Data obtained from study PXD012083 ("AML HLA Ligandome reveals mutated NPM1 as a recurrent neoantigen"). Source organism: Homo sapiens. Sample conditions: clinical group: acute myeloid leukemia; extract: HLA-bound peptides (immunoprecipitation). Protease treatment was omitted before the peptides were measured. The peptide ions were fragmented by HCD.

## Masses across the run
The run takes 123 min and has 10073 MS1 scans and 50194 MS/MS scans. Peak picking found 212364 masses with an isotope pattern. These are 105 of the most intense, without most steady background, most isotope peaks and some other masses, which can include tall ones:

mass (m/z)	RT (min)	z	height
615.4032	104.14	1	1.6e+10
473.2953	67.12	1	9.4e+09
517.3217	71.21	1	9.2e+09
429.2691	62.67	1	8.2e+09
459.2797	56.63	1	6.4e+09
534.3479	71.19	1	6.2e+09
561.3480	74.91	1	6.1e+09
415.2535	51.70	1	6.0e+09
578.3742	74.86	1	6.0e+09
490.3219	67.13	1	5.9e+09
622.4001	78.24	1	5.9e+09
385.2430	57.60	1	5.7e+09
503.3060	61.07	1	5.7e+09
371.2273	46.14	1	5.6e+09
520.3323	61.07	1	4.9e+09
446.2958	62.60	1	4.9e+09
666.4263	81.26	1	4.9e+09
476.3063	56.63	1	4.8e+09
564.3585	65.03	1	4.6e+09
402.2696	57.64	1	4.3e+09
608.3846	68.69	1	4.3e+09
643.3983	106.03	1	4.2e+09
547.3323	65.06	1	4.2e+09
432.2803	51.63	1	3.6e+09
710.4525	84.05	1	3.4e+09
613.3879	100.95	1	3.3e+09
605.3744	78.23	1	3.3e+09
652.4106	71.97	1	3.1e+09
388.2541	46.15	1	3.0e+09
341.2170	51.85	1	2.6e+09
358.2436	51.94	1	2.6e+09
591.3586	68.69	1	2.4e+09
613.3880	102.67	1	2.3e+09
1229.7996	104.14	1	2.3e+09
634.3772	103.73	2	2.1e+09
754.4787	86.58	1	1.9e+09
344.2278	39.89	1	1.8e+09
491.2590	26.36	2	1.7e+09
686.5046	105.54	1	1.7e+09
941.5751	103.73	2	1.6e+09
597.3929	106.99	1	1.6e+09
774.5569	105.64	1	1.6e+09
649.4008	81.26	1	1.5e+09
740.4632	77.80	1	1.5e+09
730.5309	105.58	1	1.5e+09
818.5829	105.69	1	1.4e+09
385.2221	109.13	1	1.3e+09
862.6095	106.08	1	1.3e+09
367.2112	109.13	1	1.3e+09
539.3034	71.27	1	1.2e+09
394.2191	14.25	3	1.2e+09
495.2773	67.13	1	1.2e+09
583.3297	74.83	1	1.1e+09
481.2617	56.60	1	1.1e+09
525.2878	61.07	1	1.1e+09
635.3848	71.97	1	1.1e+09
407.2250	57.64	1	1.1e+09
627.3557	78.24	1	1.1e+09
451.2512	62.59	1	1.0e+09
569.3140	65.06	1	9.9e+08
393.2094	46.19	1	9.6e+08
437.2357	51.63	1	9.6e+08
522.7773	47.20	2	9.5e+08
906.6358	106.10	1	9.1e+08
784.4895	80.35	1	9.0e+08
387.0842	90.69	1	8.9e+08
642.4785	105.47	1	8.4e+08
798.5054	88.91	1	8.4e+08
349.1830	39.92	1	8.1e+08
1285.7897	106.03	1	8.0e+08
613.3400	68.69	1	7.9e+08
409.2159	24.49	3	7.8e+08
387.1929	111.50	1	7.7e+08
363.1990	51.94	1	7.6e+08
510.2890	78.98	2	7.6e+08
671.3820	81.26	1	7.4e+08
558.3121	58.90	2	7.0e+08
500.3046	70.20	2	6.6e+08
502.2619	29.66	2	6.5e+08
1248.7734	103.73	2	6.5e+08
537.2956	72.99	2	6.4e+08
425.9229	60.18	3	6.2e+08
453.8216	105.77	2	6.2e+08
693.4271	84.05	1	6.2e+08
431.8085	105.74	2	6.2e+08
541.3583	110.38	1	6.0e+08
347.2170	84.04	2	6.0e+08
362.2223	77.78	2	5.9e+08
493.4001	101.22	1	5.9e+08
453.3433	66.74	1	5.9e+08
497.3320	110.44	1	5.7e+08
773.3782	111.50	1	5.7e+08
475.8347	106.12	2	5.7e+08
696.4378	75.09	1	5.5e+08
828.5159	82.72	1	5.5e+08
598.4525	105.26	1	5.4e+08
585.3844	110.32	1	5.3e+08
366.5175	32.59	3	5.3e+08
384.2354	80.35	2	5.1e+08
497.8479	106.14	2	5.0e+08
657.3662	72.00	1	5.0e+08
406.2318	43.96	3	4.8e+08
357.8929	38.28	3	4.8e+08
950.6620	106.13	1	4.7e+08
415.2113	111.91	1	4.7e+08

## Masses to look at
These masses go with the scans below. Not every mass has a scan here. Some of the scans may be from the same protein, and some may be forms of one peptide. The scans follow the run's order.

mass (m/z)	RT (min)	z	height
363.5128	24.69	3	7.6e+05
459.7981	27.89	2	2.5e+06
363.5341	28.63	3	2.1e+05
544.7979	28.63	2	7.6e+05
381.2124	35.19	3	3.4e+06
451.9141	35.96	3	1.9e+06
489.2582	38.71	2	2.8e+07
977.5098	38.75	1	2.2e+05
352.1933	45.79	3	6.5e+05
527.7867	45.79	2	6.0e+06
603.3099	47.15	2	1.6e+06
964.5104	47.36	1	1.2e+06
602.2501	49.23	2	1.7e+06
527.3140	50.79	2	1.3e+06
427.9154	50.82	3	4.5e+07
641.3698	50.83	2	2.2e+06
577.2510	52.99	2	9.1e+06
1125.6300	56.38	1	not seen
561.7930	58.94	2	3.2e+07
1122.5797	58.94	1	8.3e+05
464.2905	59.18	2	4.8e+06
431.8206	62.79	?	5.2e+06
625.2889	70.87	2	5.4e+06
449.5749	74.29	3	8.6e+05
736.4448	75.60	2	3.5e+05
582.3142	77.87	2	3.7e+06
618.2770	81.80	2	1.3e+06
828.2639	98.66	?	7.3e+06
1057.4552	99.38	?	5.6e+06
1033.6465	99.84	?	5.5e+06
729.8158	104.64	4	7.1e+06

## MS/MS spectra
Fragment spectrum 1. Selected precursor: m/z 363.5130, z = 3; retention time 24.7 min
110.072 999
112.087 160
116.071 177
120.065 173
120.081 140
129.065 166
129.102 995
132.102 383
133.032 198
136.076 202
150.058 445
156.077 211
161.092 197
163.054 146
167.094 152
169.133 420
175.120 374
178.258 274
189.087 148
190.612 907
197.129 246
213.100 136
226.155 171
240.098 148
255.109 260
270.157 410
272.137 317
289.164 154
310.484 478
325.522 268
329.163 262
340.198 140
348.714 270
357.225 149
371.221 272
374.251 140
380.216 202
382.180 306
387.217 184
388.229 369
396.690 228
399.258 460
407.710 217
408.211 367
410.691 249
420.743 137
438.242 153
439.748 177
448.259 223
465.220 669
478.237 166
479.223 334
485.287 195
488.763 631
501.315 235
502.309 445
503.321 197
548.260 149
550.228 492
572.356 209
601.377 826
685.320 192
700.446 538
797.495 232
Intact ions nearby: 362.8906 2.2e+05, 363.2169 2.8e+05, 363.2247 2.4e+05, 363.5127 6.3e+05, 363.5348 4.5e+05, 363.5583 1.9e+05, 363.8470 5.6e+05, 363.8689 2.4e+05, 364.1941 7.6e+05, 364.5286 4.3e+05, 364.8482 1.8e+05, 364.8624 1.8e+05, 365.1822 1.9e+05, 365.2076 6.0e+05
Assignments: 132.102 y1 +L; 270.157 y5++; 272.137 b2 +DR; 550.228 b4 +YD; 382.180 b6++ +GR; 410.691 b7++ +G; 479.223 b8++ +H; 255.109 b2-NH3; 408.211 internal-GRGH; 110.072 H immonium; 112.087 R-NH3 immonium; 136.076 Y immonium
Shortlist:
- DRYDGRGHL 0.99
Likely co-fragmented peptide: RVMKALVNR (3+, m/z 362.89): 175.120 y1; 289.164 y2; 387.217 b3; 388.229 y3; 501.315 y4; 572.356 y5; 700.446 y6

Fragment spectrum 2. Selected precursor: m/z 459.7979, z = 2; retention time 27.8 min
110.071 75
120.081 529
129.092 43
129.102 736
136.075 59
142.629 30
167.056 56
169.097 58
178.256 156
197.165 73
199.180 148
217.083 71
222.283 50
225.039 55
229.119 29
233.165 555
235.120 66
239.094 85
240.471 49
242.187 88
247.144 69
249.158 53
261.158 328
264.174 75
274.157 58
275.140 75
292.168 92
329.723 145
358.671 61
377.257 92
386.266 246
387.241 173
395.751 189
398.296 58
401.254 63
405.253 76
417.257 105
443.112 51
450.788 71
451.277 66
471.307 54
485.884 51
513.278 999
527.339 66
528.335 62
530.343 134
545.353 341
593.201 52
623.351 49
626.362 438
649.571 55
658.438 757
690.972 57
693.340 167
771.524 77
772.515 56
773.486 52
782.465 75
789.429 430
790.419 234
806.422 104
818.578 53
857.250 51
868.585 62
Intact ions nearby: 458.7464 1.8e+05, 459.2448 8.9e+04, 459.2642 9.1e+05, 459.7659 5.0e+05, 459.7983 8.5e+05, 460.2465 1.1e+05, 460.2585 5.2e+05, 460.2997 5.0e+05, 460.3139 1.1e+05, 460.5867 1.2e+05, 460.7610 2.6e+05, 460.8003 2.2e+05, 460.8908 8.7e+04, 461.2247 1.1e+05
Assignments: 417.257 y3 +RNK; 545.353 y4 +K; 771.524 y6 +LI; 386.266 y6++; 261.158 b2 +FL; 658.438 b5 +IKR; 329.723 b5++; 129.102 y1-H2O; 527.339 y4-H2O; 528.335 y4-NH3; 233.165 a2; 450.788 prec-H2O++; 451.277 prec-NH3++; 120.081 F immonium
Shortlist:
- FLIKRNK 0.80

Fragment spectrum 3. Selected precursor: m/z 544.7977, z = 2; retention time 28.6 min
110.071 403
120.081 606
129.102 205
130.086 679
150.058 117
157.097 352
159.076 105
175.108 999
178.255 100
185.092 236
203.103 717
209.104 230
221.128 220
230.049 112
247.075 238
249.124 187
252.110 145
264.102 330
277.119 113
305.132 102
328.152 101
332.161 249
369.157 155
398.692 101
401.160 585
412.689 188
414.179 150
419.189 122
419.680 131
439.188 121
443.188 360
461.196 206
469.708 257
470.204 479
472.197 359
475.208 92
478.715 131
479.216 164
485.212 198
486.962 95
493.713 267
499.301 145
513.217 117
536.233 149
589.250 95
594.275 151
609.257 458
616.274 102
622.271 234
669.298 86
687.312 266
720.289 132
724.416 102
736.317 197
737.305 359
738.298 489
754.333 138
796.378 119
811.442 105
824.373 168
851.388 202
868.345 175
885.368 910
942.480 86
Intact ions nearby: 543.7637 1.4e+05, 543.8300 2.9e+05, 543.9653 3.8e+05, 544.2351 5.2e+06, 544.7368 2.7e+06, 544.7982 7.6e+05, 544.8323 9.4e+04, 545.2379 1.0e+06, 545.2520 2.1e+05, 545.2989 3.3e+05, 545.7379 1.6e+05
Assignments: 499.301 b4; 724.416 b6 +PQ; 811.442 b7 +S; 942.480 b8 +M; 129.102 y1-H2O; 130.086 y1-NH3
Shortlist:
- RTQLPQSMK 0.90
Likely co-fragmented peptide: TTFEHAHNM (2+, m/z 544.23): 150.058 y1; 203.103 b2; 264.102 y2; 401.160 y3; 472.197 y4; 479.216 b4; 609.257 y5; 616.274 b5; 687.312 b6; 738.298 y6; 824.373 b7; 885.368 y7

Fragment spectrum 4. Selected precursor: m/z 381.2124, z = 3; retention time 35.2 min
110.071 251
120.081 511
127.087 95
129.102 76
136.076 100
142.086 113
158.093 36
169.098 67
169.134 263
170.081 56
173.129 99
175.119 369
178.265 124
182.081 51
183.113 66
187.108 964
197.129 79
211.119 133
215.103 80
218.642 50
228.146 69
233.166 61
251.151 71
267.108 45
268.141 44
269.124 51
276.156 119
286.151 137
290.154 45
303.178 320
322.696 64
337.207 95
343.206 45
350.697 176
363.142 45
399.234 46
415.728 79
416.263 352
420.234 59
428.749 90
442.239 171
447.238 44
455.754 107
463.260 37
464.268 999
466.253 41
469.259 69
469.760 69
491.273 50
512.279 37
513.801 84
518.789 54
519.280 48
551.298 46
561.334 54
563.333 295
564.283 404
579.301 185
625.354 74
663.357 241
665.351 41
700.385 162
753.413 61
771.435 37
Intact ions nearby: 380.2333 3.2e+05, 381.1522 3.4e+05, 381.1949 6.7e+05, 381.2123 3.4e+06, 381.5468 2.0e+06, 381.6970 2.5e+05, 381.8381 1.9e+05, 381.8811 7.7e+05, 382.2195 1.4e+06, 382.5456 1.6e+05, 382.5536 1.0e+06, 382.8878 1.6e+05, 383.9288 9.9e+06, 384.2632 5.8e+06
Assignments: 175.119 y1 +R; 303.178 y2 +Q; 416.263 y3 +I; 563.333 y4 +F; 700.385 y5 +H; 350.697 y5++; 428.749 y6++ +R; 464.268 y7++ +A; 513.801 y8++ +V; 215.103 b2 +DV; 442.239 b4 +AR; 579.301 b5 +H; 290.154 b5++; 420.234 b7++ +FI; 158.093 y1-NH3; 286.151 y2-NH3; 399.234 y3-NH3; 455.754 y7-NH3++; 187.108 a2; 228.146 internal-AR; 110.071 H immonium; 120.081 F immonium
Shortlist:
- DVARHFIQR 0.99

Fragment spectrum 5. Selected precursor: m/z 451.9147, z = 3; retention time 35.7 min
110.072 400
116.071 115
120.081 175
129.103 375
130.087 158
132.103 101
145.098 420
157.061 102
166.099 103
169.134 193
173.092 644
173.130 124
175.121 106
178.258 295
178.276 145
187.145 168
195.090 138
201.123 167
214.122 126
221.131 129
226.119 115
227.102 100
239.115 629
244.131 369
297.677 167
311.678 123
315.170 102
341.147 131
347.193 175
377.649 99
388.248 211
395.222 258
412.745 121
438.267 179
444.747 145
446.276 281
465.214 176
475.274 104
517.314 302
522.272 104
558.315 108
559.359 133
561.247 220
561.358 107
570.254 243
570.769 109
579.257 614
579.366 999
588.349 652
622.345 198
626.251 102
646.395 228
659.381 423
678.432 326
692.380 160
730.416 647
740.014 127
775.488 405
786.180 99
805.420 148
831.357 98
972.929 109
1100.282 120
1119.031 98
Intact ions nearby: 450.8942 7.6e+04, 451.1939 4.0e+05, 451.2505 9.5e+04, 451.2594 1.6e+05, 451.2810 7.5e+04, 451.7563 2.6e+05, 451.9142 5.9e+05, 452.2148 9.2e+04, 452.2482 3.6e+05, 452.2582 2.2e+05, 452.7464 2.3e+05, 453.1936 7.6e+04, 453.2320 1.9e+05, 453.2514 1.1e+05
Assignments: 579.366 y4; 678.432 y5 +V; 775.488 y6 +P; 388.248 y6++; 558.315 y9++ +PEN; 239.115 b2 +HT; 465.214 b4 +PE; 579.257 b5 +N; 129.103 y1-H2O; 130.087 y1-NH3; 561.358 y4-H2O; 561.247 b5-H2O; 341.147 internal-PEN; 110.072 H immonium
Shortlist:
- HTPENPVIRYK 0.99

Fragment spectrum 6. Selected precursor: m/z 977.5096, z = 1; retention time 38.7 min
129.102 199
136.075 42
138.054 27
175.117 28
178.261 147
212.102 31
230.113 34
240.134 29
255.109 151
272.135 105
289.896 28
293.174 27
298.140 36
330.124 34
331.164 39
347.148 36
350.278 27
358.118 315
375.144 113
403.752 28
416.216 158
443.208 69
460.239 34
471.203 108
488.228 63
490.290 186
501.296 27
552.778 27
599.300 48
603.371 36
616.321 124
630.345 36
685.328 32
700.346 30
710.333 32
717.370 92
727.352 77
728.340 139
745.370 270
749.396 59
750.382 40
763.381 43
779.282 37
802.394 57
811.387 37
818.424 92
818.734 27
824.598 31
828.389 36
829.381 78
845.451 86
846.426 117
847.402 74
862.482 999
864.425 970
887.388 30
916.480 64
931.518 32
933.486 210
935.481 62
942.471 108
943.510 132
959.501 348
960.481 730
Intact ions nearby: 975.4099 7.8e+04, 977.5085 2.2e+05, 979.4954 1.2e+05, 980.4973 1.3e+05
Assignments: 490.290 y4; 603.371 y5 +I; 862.482 y7 +RC; 272.135 b2 +DR; 375.144 b3 +C; 488.228 b4 +I; 616.321 b5 +K; 745.370 b6 +E; 846.426 b7 +T; 845.451 y7-NH3; 471.203 b4-NH3; 599.300 b5-NH3; 727.352 b6-H2O; 728.340 b6-NH3; 829.381 b7-NH3; 347.148 a3; 717.370 a6; 818.424 a7; 959.501 prec-H2O; 960.481 prec-NH3; 501.296 internal-RCIK
Shortlist:
- DRCIKETL 0.99

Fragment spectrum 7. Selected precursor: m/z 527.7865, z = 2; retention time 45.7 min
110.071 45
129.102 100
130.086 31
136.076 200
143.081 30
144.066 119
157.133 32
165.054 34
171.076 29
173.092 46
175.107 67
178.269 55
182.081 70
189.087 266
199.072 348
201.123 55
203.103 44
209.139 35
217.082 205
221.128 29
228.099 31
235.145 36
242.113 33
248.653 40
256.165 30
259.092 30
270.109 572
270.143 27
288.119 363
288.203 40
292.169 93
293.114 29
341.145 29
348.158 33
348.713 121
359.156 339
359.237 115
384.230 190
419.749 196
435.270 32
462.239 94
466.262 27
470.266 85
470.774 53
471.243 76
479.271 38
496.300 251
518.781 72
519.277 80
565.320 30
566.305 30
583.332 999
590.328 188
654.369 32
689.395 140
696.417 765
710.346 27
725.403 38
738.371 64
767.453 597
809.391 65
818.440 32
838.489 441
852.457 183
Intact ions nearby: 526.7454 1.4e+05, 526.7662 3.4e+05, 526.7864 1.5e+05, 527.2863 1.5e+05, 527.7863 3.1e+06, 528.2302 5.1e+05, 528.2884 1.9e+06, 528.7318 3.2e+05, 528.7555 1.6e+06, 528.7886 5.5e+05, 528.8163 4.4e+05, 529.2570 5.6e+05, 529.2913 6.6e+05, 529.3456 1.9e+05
Assignments: 288.203 y2 +RL; 359.237 y3 +A; 496.300 y4 +H; 583.332 y5 +S; 292.169 y5++; 696.417 y6 +L; 348.713 y6++; 767.453 y7 +A; 384.230 y7++; 838.489 y8 +A; 419.749 y8++; 217.082 b2 +DT; 288.119 b3 +A; 359.156 b4 +A; 462.239 b9++; 479.271 y4-NH3; 565.320 y5-H2O; 566.305 y5-NH3; 199.072 b2-H2O; 270.109 b3-H2O; 341.145 b4-H2O; 189.087 a2; 518.781 prec-H2O++; 519.277 prec-NH3++; 143.081 internal-AA; 173.092 internal-TA; 201.123 internal-LS; 256.165 internal-AAL; 110.071 H immonium
Shortlist:
- DTAALSHARL 0.99

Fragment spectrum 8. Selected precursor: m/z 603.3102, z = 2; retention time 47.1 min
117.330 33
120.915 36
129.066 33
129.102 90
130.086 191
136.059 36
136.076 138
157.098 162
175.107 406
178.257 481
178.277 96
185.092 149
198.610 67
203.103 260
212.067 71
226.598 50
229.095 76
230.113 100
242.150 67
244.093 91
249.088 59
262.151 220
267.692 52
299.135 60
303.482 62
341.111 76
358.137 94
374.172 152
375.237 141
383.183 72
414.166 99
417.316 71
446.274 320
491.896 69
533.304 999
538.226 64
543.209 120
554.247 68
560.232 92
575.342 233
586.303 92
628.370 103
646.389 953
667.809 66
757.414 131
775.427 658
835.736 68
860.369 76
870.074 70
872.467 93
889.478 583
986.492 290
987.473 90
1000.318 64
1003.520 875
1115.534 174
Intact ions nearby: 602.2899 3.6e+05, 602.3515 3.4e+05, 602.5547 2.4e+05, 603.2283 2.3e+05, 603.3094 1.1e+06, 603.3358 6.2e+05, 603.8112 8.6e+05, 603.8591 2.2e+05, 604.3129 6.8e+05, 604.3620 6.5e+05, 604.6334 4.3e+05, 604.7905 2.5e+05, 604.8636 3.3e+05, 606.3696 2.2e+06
Assignments: 262.151 y2 +SR; 375.237 y3 +I; 446.274 y4 +A; 533.304 y5 +S; 646.389 y6 +L; 775.427 y7 +E; 889.478 y8 +N; 1003.520 y9 +N; 203.103 b2 +TT; 560.232 b5 +NNE; 757.414 y7-H2O; 986.492 y9-NH3; 185.092 b2-H2O; 299.135 b3-H2O; 414.166 b4-NH3; 543.209 b5-NH3; 175.107 a2; 229.095 internal-NN; 244.093 internal-NE; 358.137 internal-NNE
Shortlist:
- TTNNELSAISR 0.99

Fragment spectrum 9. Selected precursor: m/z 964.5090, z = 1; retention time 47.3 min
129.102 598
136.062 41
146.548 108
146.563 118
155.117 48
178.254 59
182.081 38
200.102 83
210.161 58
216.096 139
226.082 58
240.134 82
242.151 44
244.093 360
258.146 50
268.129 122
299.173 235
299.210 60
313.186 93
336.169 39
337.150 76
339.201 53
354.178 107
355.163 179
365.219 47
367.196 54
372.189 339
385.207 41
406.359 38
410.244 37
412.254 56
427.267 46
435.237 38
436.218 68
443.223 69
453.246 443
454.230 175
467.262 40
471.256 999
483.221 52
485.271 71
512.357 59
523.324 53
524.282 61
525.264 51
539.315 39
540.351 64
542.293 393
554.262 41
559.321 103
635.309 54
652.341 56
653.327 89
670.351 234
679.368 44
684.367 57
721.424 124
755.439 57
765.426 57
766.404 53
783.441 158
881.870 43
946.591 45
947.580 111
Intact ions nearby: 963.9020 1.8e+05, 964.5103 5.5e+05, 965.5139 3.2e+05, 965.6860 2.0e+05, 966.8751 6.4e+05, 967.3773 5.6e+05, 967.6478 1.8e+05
Assignments: 182.081 y1 +Y; 721.424 y6; 244.093 b2 +NE; 372.189 b3 +K; 471.256 b4 +V; 542.293 b5 +A; 670.351 b6 +Q; 783.441 b7 +L; 453.246 b4-H2O; 454.230 b4-NH3; 524.282 b5-H2O; 525.264 b5-NH3; 652.341 b6-H2O; 653.327 b6-NH3; 765.426 b7-H2O; 766.404 b7-NH3; 216.096 a2; 755.439 a7; 200.102 internal-AQ; 240.134 internal-EK-H2O; 242.151 internal-QL; 258.146 internal-EK; 299.173 internal-VAQ; 299.210 internal-KVA; 313.186 internal-AQL; 412.254 internal-VAQL; 427.267 internal-KVAQ
Shortlist:
- NEKVAQLY 0.99

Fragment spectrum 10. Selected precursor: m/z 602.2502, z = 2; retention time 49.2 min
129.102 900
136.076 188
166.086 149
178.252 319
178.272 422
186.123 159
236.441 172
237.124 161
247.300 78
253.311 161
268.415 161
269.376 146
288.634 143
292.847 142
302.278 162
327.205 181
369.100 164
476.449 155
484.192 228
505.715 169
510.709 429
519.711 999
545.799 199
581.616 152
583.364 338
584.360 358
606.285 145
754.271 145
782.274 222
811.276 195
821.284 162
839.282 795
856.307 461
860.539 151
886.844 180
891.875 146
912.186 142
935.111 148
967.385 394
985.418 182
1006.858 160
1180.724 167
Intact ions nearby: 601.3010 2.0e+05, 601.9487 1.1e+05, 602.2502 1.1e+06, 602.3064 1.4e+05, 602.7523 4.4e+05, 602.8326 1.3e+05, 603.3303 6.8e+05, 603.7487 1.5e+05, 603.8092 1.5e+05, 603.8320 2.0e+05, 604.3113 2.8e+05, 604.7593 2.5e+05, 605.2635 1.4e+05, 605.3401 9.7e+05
Assignments: none made
Shortlist: no reliable match

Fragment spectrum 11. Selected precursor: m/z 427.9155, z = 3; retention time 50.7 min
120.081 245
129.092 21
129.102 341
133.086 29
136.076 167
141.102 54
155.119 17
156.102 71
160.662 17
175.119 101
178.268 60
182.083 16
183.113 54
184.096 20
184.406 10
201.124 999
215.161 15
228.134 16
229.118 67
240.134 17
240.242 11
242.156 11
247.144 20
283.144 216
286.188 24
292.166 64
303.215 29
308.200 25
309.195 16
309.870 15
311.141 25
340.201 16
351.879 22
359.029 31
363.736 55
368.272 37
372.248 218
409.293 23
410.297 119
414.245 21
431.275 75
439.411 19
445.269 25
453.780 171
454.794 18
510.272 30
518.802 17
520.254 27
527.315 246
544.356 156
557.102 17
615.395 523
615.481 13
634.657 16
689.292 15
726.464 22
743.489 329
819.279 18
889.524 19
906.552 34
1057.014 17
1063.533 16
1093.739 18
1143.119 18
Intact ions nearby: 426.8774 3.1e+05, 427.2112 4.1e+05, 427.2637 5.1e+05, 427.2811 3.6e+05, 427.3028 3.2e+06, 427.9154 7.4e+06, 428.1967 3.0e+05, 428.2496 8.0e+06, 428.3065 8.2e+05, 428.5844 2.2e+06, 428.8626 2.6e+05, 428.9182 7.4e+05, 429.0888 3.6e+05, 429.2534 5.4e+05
Assignments: 175.119 y1 +R; 303.215 y2 +K; 431.275 y3 +Q; 544.356 y4 +I; 615.395 y5 +A; 308.200 y5++; 743.489 y6 +K; 372.248 y6++; 906.552 y7 +Y; 453.780 y7++; 527.315 y8++ +F; 351.879 y8+++; 229.118 b2 +DI; 286.188 y2-NH3; 414.245 y3-NH3; 726.464 y6-NH3; 363.736 y6-NH3++; 889.524 y7-NH3; 445.269 y7-NH3++; 518.802 y8-NH3++; 201.124 a2; 283.144 internal-FY-CO; 292.166 internal-YK; 311.141 internal-FY; 510.272 internal-FYKA; 120.081 F immonium; 136.076 Y immonium
Shortlist:
- DIFYKAIQKR 0.99

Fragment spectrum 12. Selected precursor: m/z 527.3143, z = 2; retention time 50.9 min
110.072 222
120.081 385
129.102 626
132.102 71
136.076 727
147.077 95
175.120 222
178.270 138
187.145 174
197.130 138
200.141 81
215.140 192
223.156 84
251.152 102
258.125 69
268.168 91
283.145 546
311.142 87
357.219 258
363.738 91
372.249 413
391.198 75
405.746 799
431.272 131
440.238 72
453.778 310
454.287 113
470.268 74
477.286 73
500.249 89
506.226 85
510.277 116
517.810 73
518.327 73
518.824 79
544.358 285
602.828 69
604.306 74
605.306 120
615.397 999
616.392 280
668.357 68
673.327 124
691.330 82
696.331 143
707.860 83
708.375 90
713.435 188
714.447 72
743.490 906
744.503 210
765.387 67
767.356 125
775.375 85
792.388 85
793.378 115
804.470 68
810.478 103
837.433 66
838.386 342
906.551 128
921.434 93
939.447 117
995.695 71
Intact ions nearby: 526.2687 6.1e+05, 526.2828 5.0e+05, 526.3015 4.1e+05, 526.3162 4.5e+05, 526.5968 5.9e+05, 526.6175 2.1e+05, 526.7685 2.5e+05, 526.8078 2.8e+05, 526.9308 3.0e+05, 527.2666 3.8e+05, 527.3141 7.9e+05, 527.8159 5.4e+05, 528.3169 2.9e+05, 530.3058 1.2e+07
Against scan 11, the neutral mass is about 228.11 Da lighter. Shared peaks include that scan's y1, y3, y4, y5, y6, y6++, y7 and y7++.
Assignments: 175.120 y1 +R; 431.272 y3 +QK; 544.358 y4 +I; 615.397 y5 +A; 743.490 y6 +K; 372.249 y6++; 906.551 y7 +Y; 453.778 y7++; 311.142 b2 +FY; 510.277 b4 +KA; 363.738 y6-NH3++; 283.145 a2; 200.141 internal-KA; 120.081 F immonium; 136.076 Y immonium
Shortlist:
- FYKAIQKR 0.99

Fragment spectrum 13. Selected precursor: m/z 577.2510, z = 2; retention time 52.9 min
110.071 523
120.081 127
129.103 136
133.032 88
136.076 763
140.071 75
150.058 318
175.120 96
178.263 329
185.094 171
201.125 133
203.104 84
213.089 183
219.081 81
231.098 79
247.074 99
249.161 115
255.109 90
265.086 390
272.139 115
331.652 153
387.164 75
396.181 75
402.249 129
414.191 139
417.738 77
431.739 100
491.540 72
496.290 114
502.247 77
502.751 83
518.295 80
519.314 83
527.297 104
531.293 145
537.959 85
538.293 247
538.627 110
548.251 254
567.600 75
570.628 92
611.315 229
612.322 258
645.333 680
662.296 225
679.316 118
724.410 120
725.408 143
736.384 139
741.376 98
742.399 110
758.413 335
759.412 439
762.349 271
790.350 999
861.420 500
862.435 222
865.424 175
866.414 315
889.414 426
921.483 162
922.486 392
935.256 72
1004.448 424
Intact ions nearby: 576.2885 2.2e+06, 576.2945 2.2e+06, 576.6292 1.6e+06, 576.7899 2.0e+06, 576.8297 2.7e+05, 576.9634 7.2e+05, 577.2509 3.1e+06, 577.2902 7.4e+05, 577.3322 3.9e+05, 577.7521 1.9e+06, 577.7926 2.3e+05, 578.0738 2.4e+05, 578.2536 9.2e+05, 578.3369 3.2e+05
Assignments: 150.058 y1 +M; 265.086 y2 +D; 272.139 b2 +DR; 548.251 b4 +FE; 662.296 b5 +N; 331.652 b5++; 790.350 b6 +Q; 889.414 b7 +V; 1004.448 b8 +D; 247.074 y2-H2O; 255.109 b2-NH3; 387.164 b6-NH3++; 861.420 a7; 120.081 F immonium
Shortlist:
- DRFENQVDM 0.99

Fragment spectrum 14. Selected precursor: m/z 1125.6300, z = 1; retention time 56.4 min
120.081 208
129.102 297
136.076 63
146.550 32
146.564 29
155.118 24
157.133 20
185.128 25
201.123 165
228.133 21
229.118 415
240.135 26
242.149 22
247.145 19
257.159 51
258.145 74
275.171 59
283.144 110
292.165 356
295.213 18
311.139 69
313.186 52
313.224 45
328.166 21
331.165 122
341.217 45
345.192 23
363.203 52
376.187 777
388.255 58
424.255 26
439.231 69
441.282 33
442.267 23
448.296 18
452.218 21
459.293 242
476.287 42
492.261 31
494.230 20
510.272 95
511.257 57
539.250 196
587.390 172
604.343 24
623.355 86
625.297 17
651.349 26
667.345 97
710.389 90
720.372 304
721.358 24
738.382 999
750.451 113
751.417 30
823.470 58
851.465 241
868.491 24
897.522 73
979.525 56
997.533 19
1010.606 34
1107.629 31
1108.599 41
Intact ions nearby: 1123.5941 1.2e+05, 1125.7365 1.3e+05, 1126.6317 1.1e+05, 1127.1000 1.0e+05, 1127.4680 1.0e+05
Against scan 11, this peptide measures about 156.10 Da lighter. Shared peaks include scan 11's b2. Moved by the same mass: that scan's y3 to 275.171 (y2 here), y4 to 388.255 (y3 here), y5 to 459.293 (y4 here), y6 to 587.390 (y5 here), y7 to 750.451 (y6 here).
Assignments: 275.171 y2 +QK; 388.255 y3 +I; 459.293 y4 +A; 587.390 y5 +K; 750.451 y6 +Y; 897.522 y7 +F; 1010.606 y8 +I; 229.118 b2 +DI; 376.187 b3 +F; 539.250 b4 +Y; 667.345 b5 +K; 738.382 b6 +A; 851.465 b7 +I; 979.525 b8 +Q; 129.102 y1-H2O; 257.159 y2-H2O; 441.282 y4-H2O; 442.267 y4-NH3; 720.372 b6-H2O; 721.358 b6-NH3; 201.123 a2; 511.257 a4; 710.389 a6; 823.470 a7; 1107.629 prec-H2O; 1108.599 prec-NH3; 157.133 internal-AI-CO; 185.128 internal-AI; 242.149 internal-IQ; 283.144 internal-FY-CO; 292.165 internal-YK; 311.139 internal-FY; 313.186 internal-AIQ; 313.224 internal-KAI; 363.203 internal-YKA; 439.231 internal-FYK; 476.287 internal-YKAI; 510.272 internal-FYKA; 120.081 F immonium; 136.076 Y immonium
Shortlist:
- DIFYKAIQK 0.99

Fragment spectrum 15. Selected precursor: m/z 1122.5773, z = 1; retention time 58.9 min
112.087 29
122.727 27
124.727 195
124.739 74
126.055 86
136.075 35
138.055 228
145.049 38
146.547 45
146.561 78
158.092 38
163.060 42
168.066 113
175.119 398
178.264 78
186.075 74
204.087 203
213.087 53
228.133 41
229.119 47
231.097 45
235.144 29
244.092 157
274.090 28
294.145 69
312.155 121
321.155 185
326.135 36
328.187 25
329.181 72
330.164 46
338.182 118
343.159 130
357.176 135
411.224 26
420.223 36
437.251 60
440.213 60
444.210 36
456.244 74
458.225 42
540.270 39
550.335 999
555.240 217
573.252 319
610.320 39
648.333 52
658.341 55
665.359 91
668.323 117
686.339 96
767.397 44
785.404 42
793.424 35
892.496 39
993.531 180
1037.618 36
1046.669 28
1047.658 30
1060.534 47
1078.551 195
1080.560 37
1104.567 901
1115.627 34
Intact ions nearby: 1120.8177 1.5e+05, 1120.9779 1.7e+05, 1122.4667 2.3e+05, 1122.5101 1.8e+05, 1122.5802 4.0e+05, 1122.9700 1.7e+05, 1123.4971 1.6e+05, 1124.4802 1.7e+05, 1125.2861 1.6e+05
Assignments: 175.119 y1 +R; 338.182 y2 +Y; 437.251 y3 +V; 550.335 y4 +I; 665.359 y5 +D; 793.424 y6 +Q; 892.496 y7 +V; 993.531 y8 +T; 231.097 b2 +ET; 330.164 b3 +V; 458.225 b4 +Q; 573.252 b5 +D; 686.339 b6 +I; 785.404 b7 +V; 648.333 y5-NH3; 440.213 b4-H2O; 555.240 b5-H2O; 668.323 b6-H2O; 767.397 b7-H2O; 658.341 a6; 1104.567 prec-H2O; 228.133 internal-VQ; 229.119 internal-DI; 244.092 internal-QD; 328.187 internal-DIV; 329.181 internal-TVQ; 343.159 internal-VQD; 357.176 internal-QDI; 444.210 internal-TVQD; 456.244 internal-VQDI; 112.087 R-NH3 immonium; 136.075 Y immonium
Shortlist:
- ETVQDIVYR 0.99

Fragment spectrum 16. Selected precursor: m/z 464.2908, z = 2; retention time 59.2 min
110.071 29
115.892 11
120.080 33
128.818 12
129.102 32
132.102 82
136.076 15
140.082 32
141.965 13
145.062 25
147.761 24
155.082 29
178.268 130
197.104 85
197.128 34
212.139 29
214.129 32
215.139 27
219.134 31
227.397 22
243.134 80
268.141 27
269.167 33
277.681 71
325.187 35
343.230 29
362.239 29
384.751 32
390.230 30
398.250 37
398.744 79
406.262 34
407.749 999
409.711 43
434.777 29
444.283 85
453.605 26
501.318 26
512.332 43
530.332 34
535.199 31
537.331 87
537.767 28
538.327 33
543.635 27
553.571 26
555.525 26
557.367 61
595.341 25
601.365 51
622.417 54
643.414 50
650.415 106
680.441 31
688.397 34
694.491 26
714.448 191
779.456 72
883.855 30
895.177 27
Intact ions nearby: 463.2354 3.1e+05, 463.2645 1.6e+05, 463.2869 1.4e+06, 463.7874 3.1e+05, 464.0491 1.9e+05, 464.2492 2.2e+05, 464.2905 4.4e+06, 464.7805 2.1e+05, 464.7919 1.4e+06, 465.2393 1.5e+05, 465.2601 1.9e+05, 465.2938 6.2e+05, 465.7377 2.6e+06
Assignments: none made
Shortlist: unknown

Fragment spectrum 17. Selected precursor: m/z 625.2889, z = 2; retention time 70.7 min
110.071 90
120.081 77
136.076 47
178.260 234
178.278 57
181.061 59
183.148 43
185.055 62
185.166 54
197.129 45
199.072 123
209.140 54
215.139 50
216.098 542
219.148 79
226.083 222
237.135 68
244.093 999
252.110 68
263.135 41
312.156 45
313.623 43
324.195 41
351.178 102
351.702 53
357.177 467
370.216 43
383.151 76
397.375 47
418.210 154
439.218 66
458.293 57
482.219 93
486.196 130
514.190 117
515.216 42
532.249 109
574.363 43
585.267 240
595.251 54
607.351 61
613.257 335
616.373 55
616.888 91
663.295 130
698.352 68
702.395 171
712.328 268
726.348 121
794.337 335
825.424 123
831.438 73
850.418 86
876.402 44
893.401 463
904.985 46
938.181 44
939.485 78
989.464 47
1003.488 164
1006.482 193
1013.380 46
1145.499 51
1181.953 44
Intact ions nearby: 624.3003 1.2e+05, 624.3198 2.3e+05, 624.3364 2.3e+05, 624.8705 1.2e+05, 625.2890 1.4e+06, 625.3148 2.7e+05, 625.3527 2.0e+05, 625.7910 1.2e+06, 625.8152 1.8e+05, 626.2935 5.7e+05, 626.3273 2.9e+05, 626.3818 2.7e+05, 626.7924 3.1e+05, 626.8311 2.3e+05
Assignments: 418.210 y3 +HVY; 532.249 y4 +N; 663.295 y5 +M; 794.337 y6 +M; 893.401 y7 +V; 1006.482 y8 +I; 244.093 b2 +NE; 357.177 b3 +I; 515.216 y4-NH3; 989.464 y8-NH3; 226.083 b2-H2O; 439.218 b4-NH3; 216.098 a2; 209.140 internal-HV-CO; 237.135 internal-HV; 252.110 internal-NH; 351.178 internal-NHV; 383.151 internal-MNH; 482.219 internal-MNHV; 514.190 internal-MMNH; 110.071 H immonium; 136.076 Y immonium
Shortlist:
- NEIVMMNHVY 0.99

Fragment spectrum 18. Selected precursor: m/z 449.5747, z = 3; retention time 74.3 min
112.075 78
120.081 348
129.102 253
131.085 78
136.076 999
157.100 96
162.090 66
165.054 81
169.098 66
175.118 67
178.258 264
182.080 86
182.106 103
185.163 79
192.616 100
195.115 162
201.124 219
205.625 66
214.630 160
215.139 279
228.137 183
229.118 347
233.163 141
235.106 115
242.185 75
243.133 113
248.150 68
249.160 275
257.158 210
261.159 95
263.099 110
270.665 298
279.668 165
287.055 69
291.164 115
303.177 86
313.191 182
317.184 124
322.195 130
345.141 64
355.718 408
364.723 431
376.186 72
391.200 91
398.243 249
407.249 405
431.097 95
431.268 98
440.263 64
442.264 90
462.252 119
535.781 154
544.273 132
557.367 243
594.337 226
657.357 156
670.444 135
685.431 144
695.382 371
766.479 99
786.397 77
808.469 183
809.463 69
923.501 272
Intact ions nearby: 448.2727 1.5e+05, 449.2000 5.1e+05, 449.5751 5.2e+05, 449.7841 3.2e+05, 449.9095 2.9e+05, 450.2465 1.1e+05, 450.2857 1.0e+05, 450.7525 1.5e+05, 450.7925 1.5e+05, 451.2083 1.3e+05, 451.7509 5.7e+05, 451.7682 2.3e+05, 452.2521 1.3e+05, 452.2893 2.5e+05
Assignments: 175.118 y1 +R; 303.177 y2 +Q; 431.268 y3 +K; 594.337 y4 +Y; 695.382 y5 +T; 808.469 y6 +L; 923.501 y7 +D; 462.252 y7++; 535.781 y8++ +F; 249.160 a2; 376.186 internal-LFD; 120.081 F immonium; 136.076 Y immonium
Shortlist:
- YLFDLTYKQR 0.99

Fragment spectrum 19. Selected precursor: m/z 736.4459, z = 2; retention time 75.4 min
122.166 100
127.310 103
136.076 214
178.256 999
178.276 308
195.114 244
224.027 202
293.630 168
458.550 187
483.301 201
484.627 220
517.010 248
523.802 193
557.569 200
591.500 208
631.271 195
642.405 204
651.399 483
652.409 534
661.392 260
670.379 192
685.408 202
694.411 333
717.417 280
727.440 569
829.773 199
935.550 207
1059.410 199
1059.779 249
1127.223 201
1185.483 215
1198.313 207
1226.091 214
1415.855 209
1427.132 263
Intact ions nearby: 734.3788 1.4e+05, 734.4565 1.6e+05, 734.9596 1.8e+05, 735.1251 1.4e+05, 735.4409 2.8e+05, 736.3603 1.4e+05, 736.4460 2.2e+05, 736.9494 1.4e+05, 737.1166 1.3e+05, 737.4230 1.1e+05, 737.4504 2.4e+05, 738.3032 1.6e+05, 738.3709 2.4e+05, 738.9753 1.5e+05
Assignments: none made
Shortlist: unknown

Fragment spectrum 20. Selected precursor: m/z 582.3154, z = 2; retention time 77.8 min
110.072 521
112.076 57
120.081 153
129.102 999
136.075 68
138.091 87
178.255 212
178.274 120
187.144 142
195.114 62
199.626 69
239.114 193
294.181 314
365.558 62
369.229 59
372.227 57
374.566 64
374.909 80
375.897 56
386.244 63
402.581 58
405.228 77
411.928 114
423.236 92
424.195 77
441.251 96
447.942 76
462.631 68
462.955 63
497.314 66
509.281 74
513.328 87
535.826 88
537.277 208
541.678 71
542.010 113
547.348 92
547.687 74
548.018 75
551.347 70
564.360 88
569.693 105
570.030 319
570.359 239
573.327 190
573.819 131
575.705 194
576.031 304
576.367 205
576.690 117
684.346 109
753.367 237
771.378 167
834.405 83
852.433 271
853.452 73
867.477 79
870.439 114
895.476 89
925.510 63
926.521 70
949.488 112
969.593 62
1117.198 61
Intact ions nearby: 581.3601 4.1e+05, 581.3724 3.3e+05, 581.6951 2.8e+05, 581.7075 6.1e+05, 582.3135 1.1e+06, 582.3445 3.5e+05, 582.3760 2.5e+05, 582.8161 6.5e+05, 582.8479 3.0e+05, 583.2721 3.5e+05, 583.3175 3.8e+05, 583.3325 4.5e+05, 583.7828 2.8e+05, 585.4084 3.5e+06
Assignments: 294.181 y2 +KF; 925.510 y8; 239.114 b2 +HT; 424.195 b4 +AN; 537.277 b5 +I; 684.346 b6 +F; 771.378 b7 +S; 870.439 b8 +V; 753.367 b7-H2O; 852.433 b8-H2O; 509.281 a5; 110.072 H immonium; 120.081 F immonium; 926.521 y8 isotope
Shortlist:
- HTANIFSVKF 0.99

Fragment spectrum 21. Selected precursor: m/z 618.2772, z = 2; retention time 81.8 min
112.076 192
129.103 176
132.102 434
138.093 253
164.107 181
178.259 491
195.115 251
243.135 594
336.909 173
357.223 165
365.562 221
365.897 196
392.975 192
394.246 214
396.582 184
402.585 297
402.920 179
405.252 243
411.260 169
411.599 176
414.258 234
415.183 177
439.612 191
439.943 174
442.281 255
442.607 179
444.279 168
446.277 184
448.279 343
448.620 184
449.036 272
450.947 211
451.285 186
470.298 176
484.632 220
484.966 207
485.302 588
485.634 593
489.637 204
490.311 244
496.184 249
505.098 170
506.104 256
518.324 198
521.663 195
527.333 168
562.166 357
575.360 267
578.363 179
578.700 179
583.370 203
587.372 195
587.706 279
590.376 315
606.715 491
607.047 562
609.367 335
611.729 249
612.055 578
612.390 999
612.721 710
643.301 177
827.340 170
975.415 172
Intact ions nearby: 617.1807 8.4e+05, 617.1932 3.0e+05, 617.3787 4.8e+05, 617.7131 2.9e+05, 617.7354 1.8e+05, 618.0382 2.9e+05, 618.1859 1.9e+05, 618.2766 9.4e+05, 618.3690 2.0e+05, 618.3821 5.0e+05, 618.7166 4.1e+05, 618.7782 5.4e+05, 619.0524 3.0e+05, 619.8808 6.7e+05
Assignments: 132.102 y1 +L; 415.183 b4; 643.301 b6 +LD; 975.415 b9 +SNM; 243.135 y2-H2O; 827.340 b8-NH3
Shortlist:
- IGDELDSNMEL 0.80

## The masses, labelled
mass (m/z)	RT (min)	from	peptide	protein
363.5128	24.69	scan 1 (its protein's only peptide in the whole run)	DRYDGRGHL	SFSWAP (rests on one peptide)
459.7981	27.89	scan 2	FLIKRNK (uncertain)	-
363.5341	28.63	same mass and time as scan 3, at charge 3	RTQLPQSMK	TRPC4AP
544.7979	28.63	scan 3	RTQLPQSMK	TRPC4AP
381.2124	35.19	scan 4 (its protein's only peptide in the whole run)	DVARHFIQR	PLD1 (rests on one peptide)
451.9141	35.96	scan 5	HTPENPVIRYK	CYP51A1
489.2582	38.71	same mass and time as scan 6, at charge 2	DRCIKETL	CYP51A1
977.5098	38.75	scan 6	DRCIKETL	CYP51A1
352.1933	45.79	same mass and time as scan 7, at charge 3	DTAALSHARL	MAST3
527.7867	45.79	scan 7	DTAALSHARL	MAST3
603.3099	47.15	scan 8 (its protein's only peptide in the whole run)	TTNNELSAISR	CCDC112 (rests on one peptide)
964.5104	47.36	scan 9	NEKVAQLY	CYP51A1
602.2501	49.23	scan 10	unknown	-
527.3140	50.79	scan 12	FYKAIQKR	CYP51A1
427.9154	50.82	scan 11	DIFYKAIQKR	CYP51A1
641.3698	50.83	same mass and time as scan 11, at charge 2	DIFYKAIQKR	CYP51A1
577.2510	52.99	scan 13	DRFENQVDM	TRPC4AP
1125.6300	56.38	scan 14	DIFYKAIQK	CYP51A1
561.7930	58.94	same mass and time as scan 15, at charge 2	ETVQDIVYR	MED30
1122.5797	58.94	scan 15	ETVQDIVYR	MED30
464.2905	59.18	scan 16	unknown	-
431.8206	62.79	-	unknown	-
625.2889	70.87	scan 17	NEIVMMNHVY	MAST3 (or a close relative)
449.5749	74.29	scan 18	YLFDLTYKQR	WDTC1
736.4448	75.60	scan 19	unknown	-
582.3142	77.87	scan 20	HTANIFSVKF	WDTC1
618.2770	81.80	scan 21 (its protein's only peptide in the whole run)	IGDELDSNMEL (uncertain)	BAX, if the peptide is right (rests on one peptide)
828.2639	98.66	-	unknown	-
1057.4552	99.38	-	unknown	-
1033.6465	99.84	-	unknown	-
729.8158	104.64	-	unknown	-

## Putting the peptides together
- Scans 3 and 13: 2 peptides of Short transient receptor potential channel 4-associated protein (TRPC4AP, Q8TEL6). These scans cover residues 372-380 and 636-644 of its 797 residues.
- Scans 5, 6, 9, 11, 12 and 14: 6 peptides of Lanosterol 14-alpha demethylase (CYP51A1, Q16850). These scans cover residues 226-233, 268-277, 370-377 and 495-505 of its 509 residues.
- Scans 7 and 17: 2 peptides of Microtubule-associated serine/threonine-protein kinase 3 (MAST3, O60307). These scans cover residues 167-176 and 834-843 of its 1309 residues. 1 of the peptides could also come from a close relative.
- Scans 18 and 20: 2 peptides of WD and tetratricopeptide repeats protein 1 (WDTC1, Q8N5D0). These scans cover residues 89-98 and 293-302 of its 677 residues.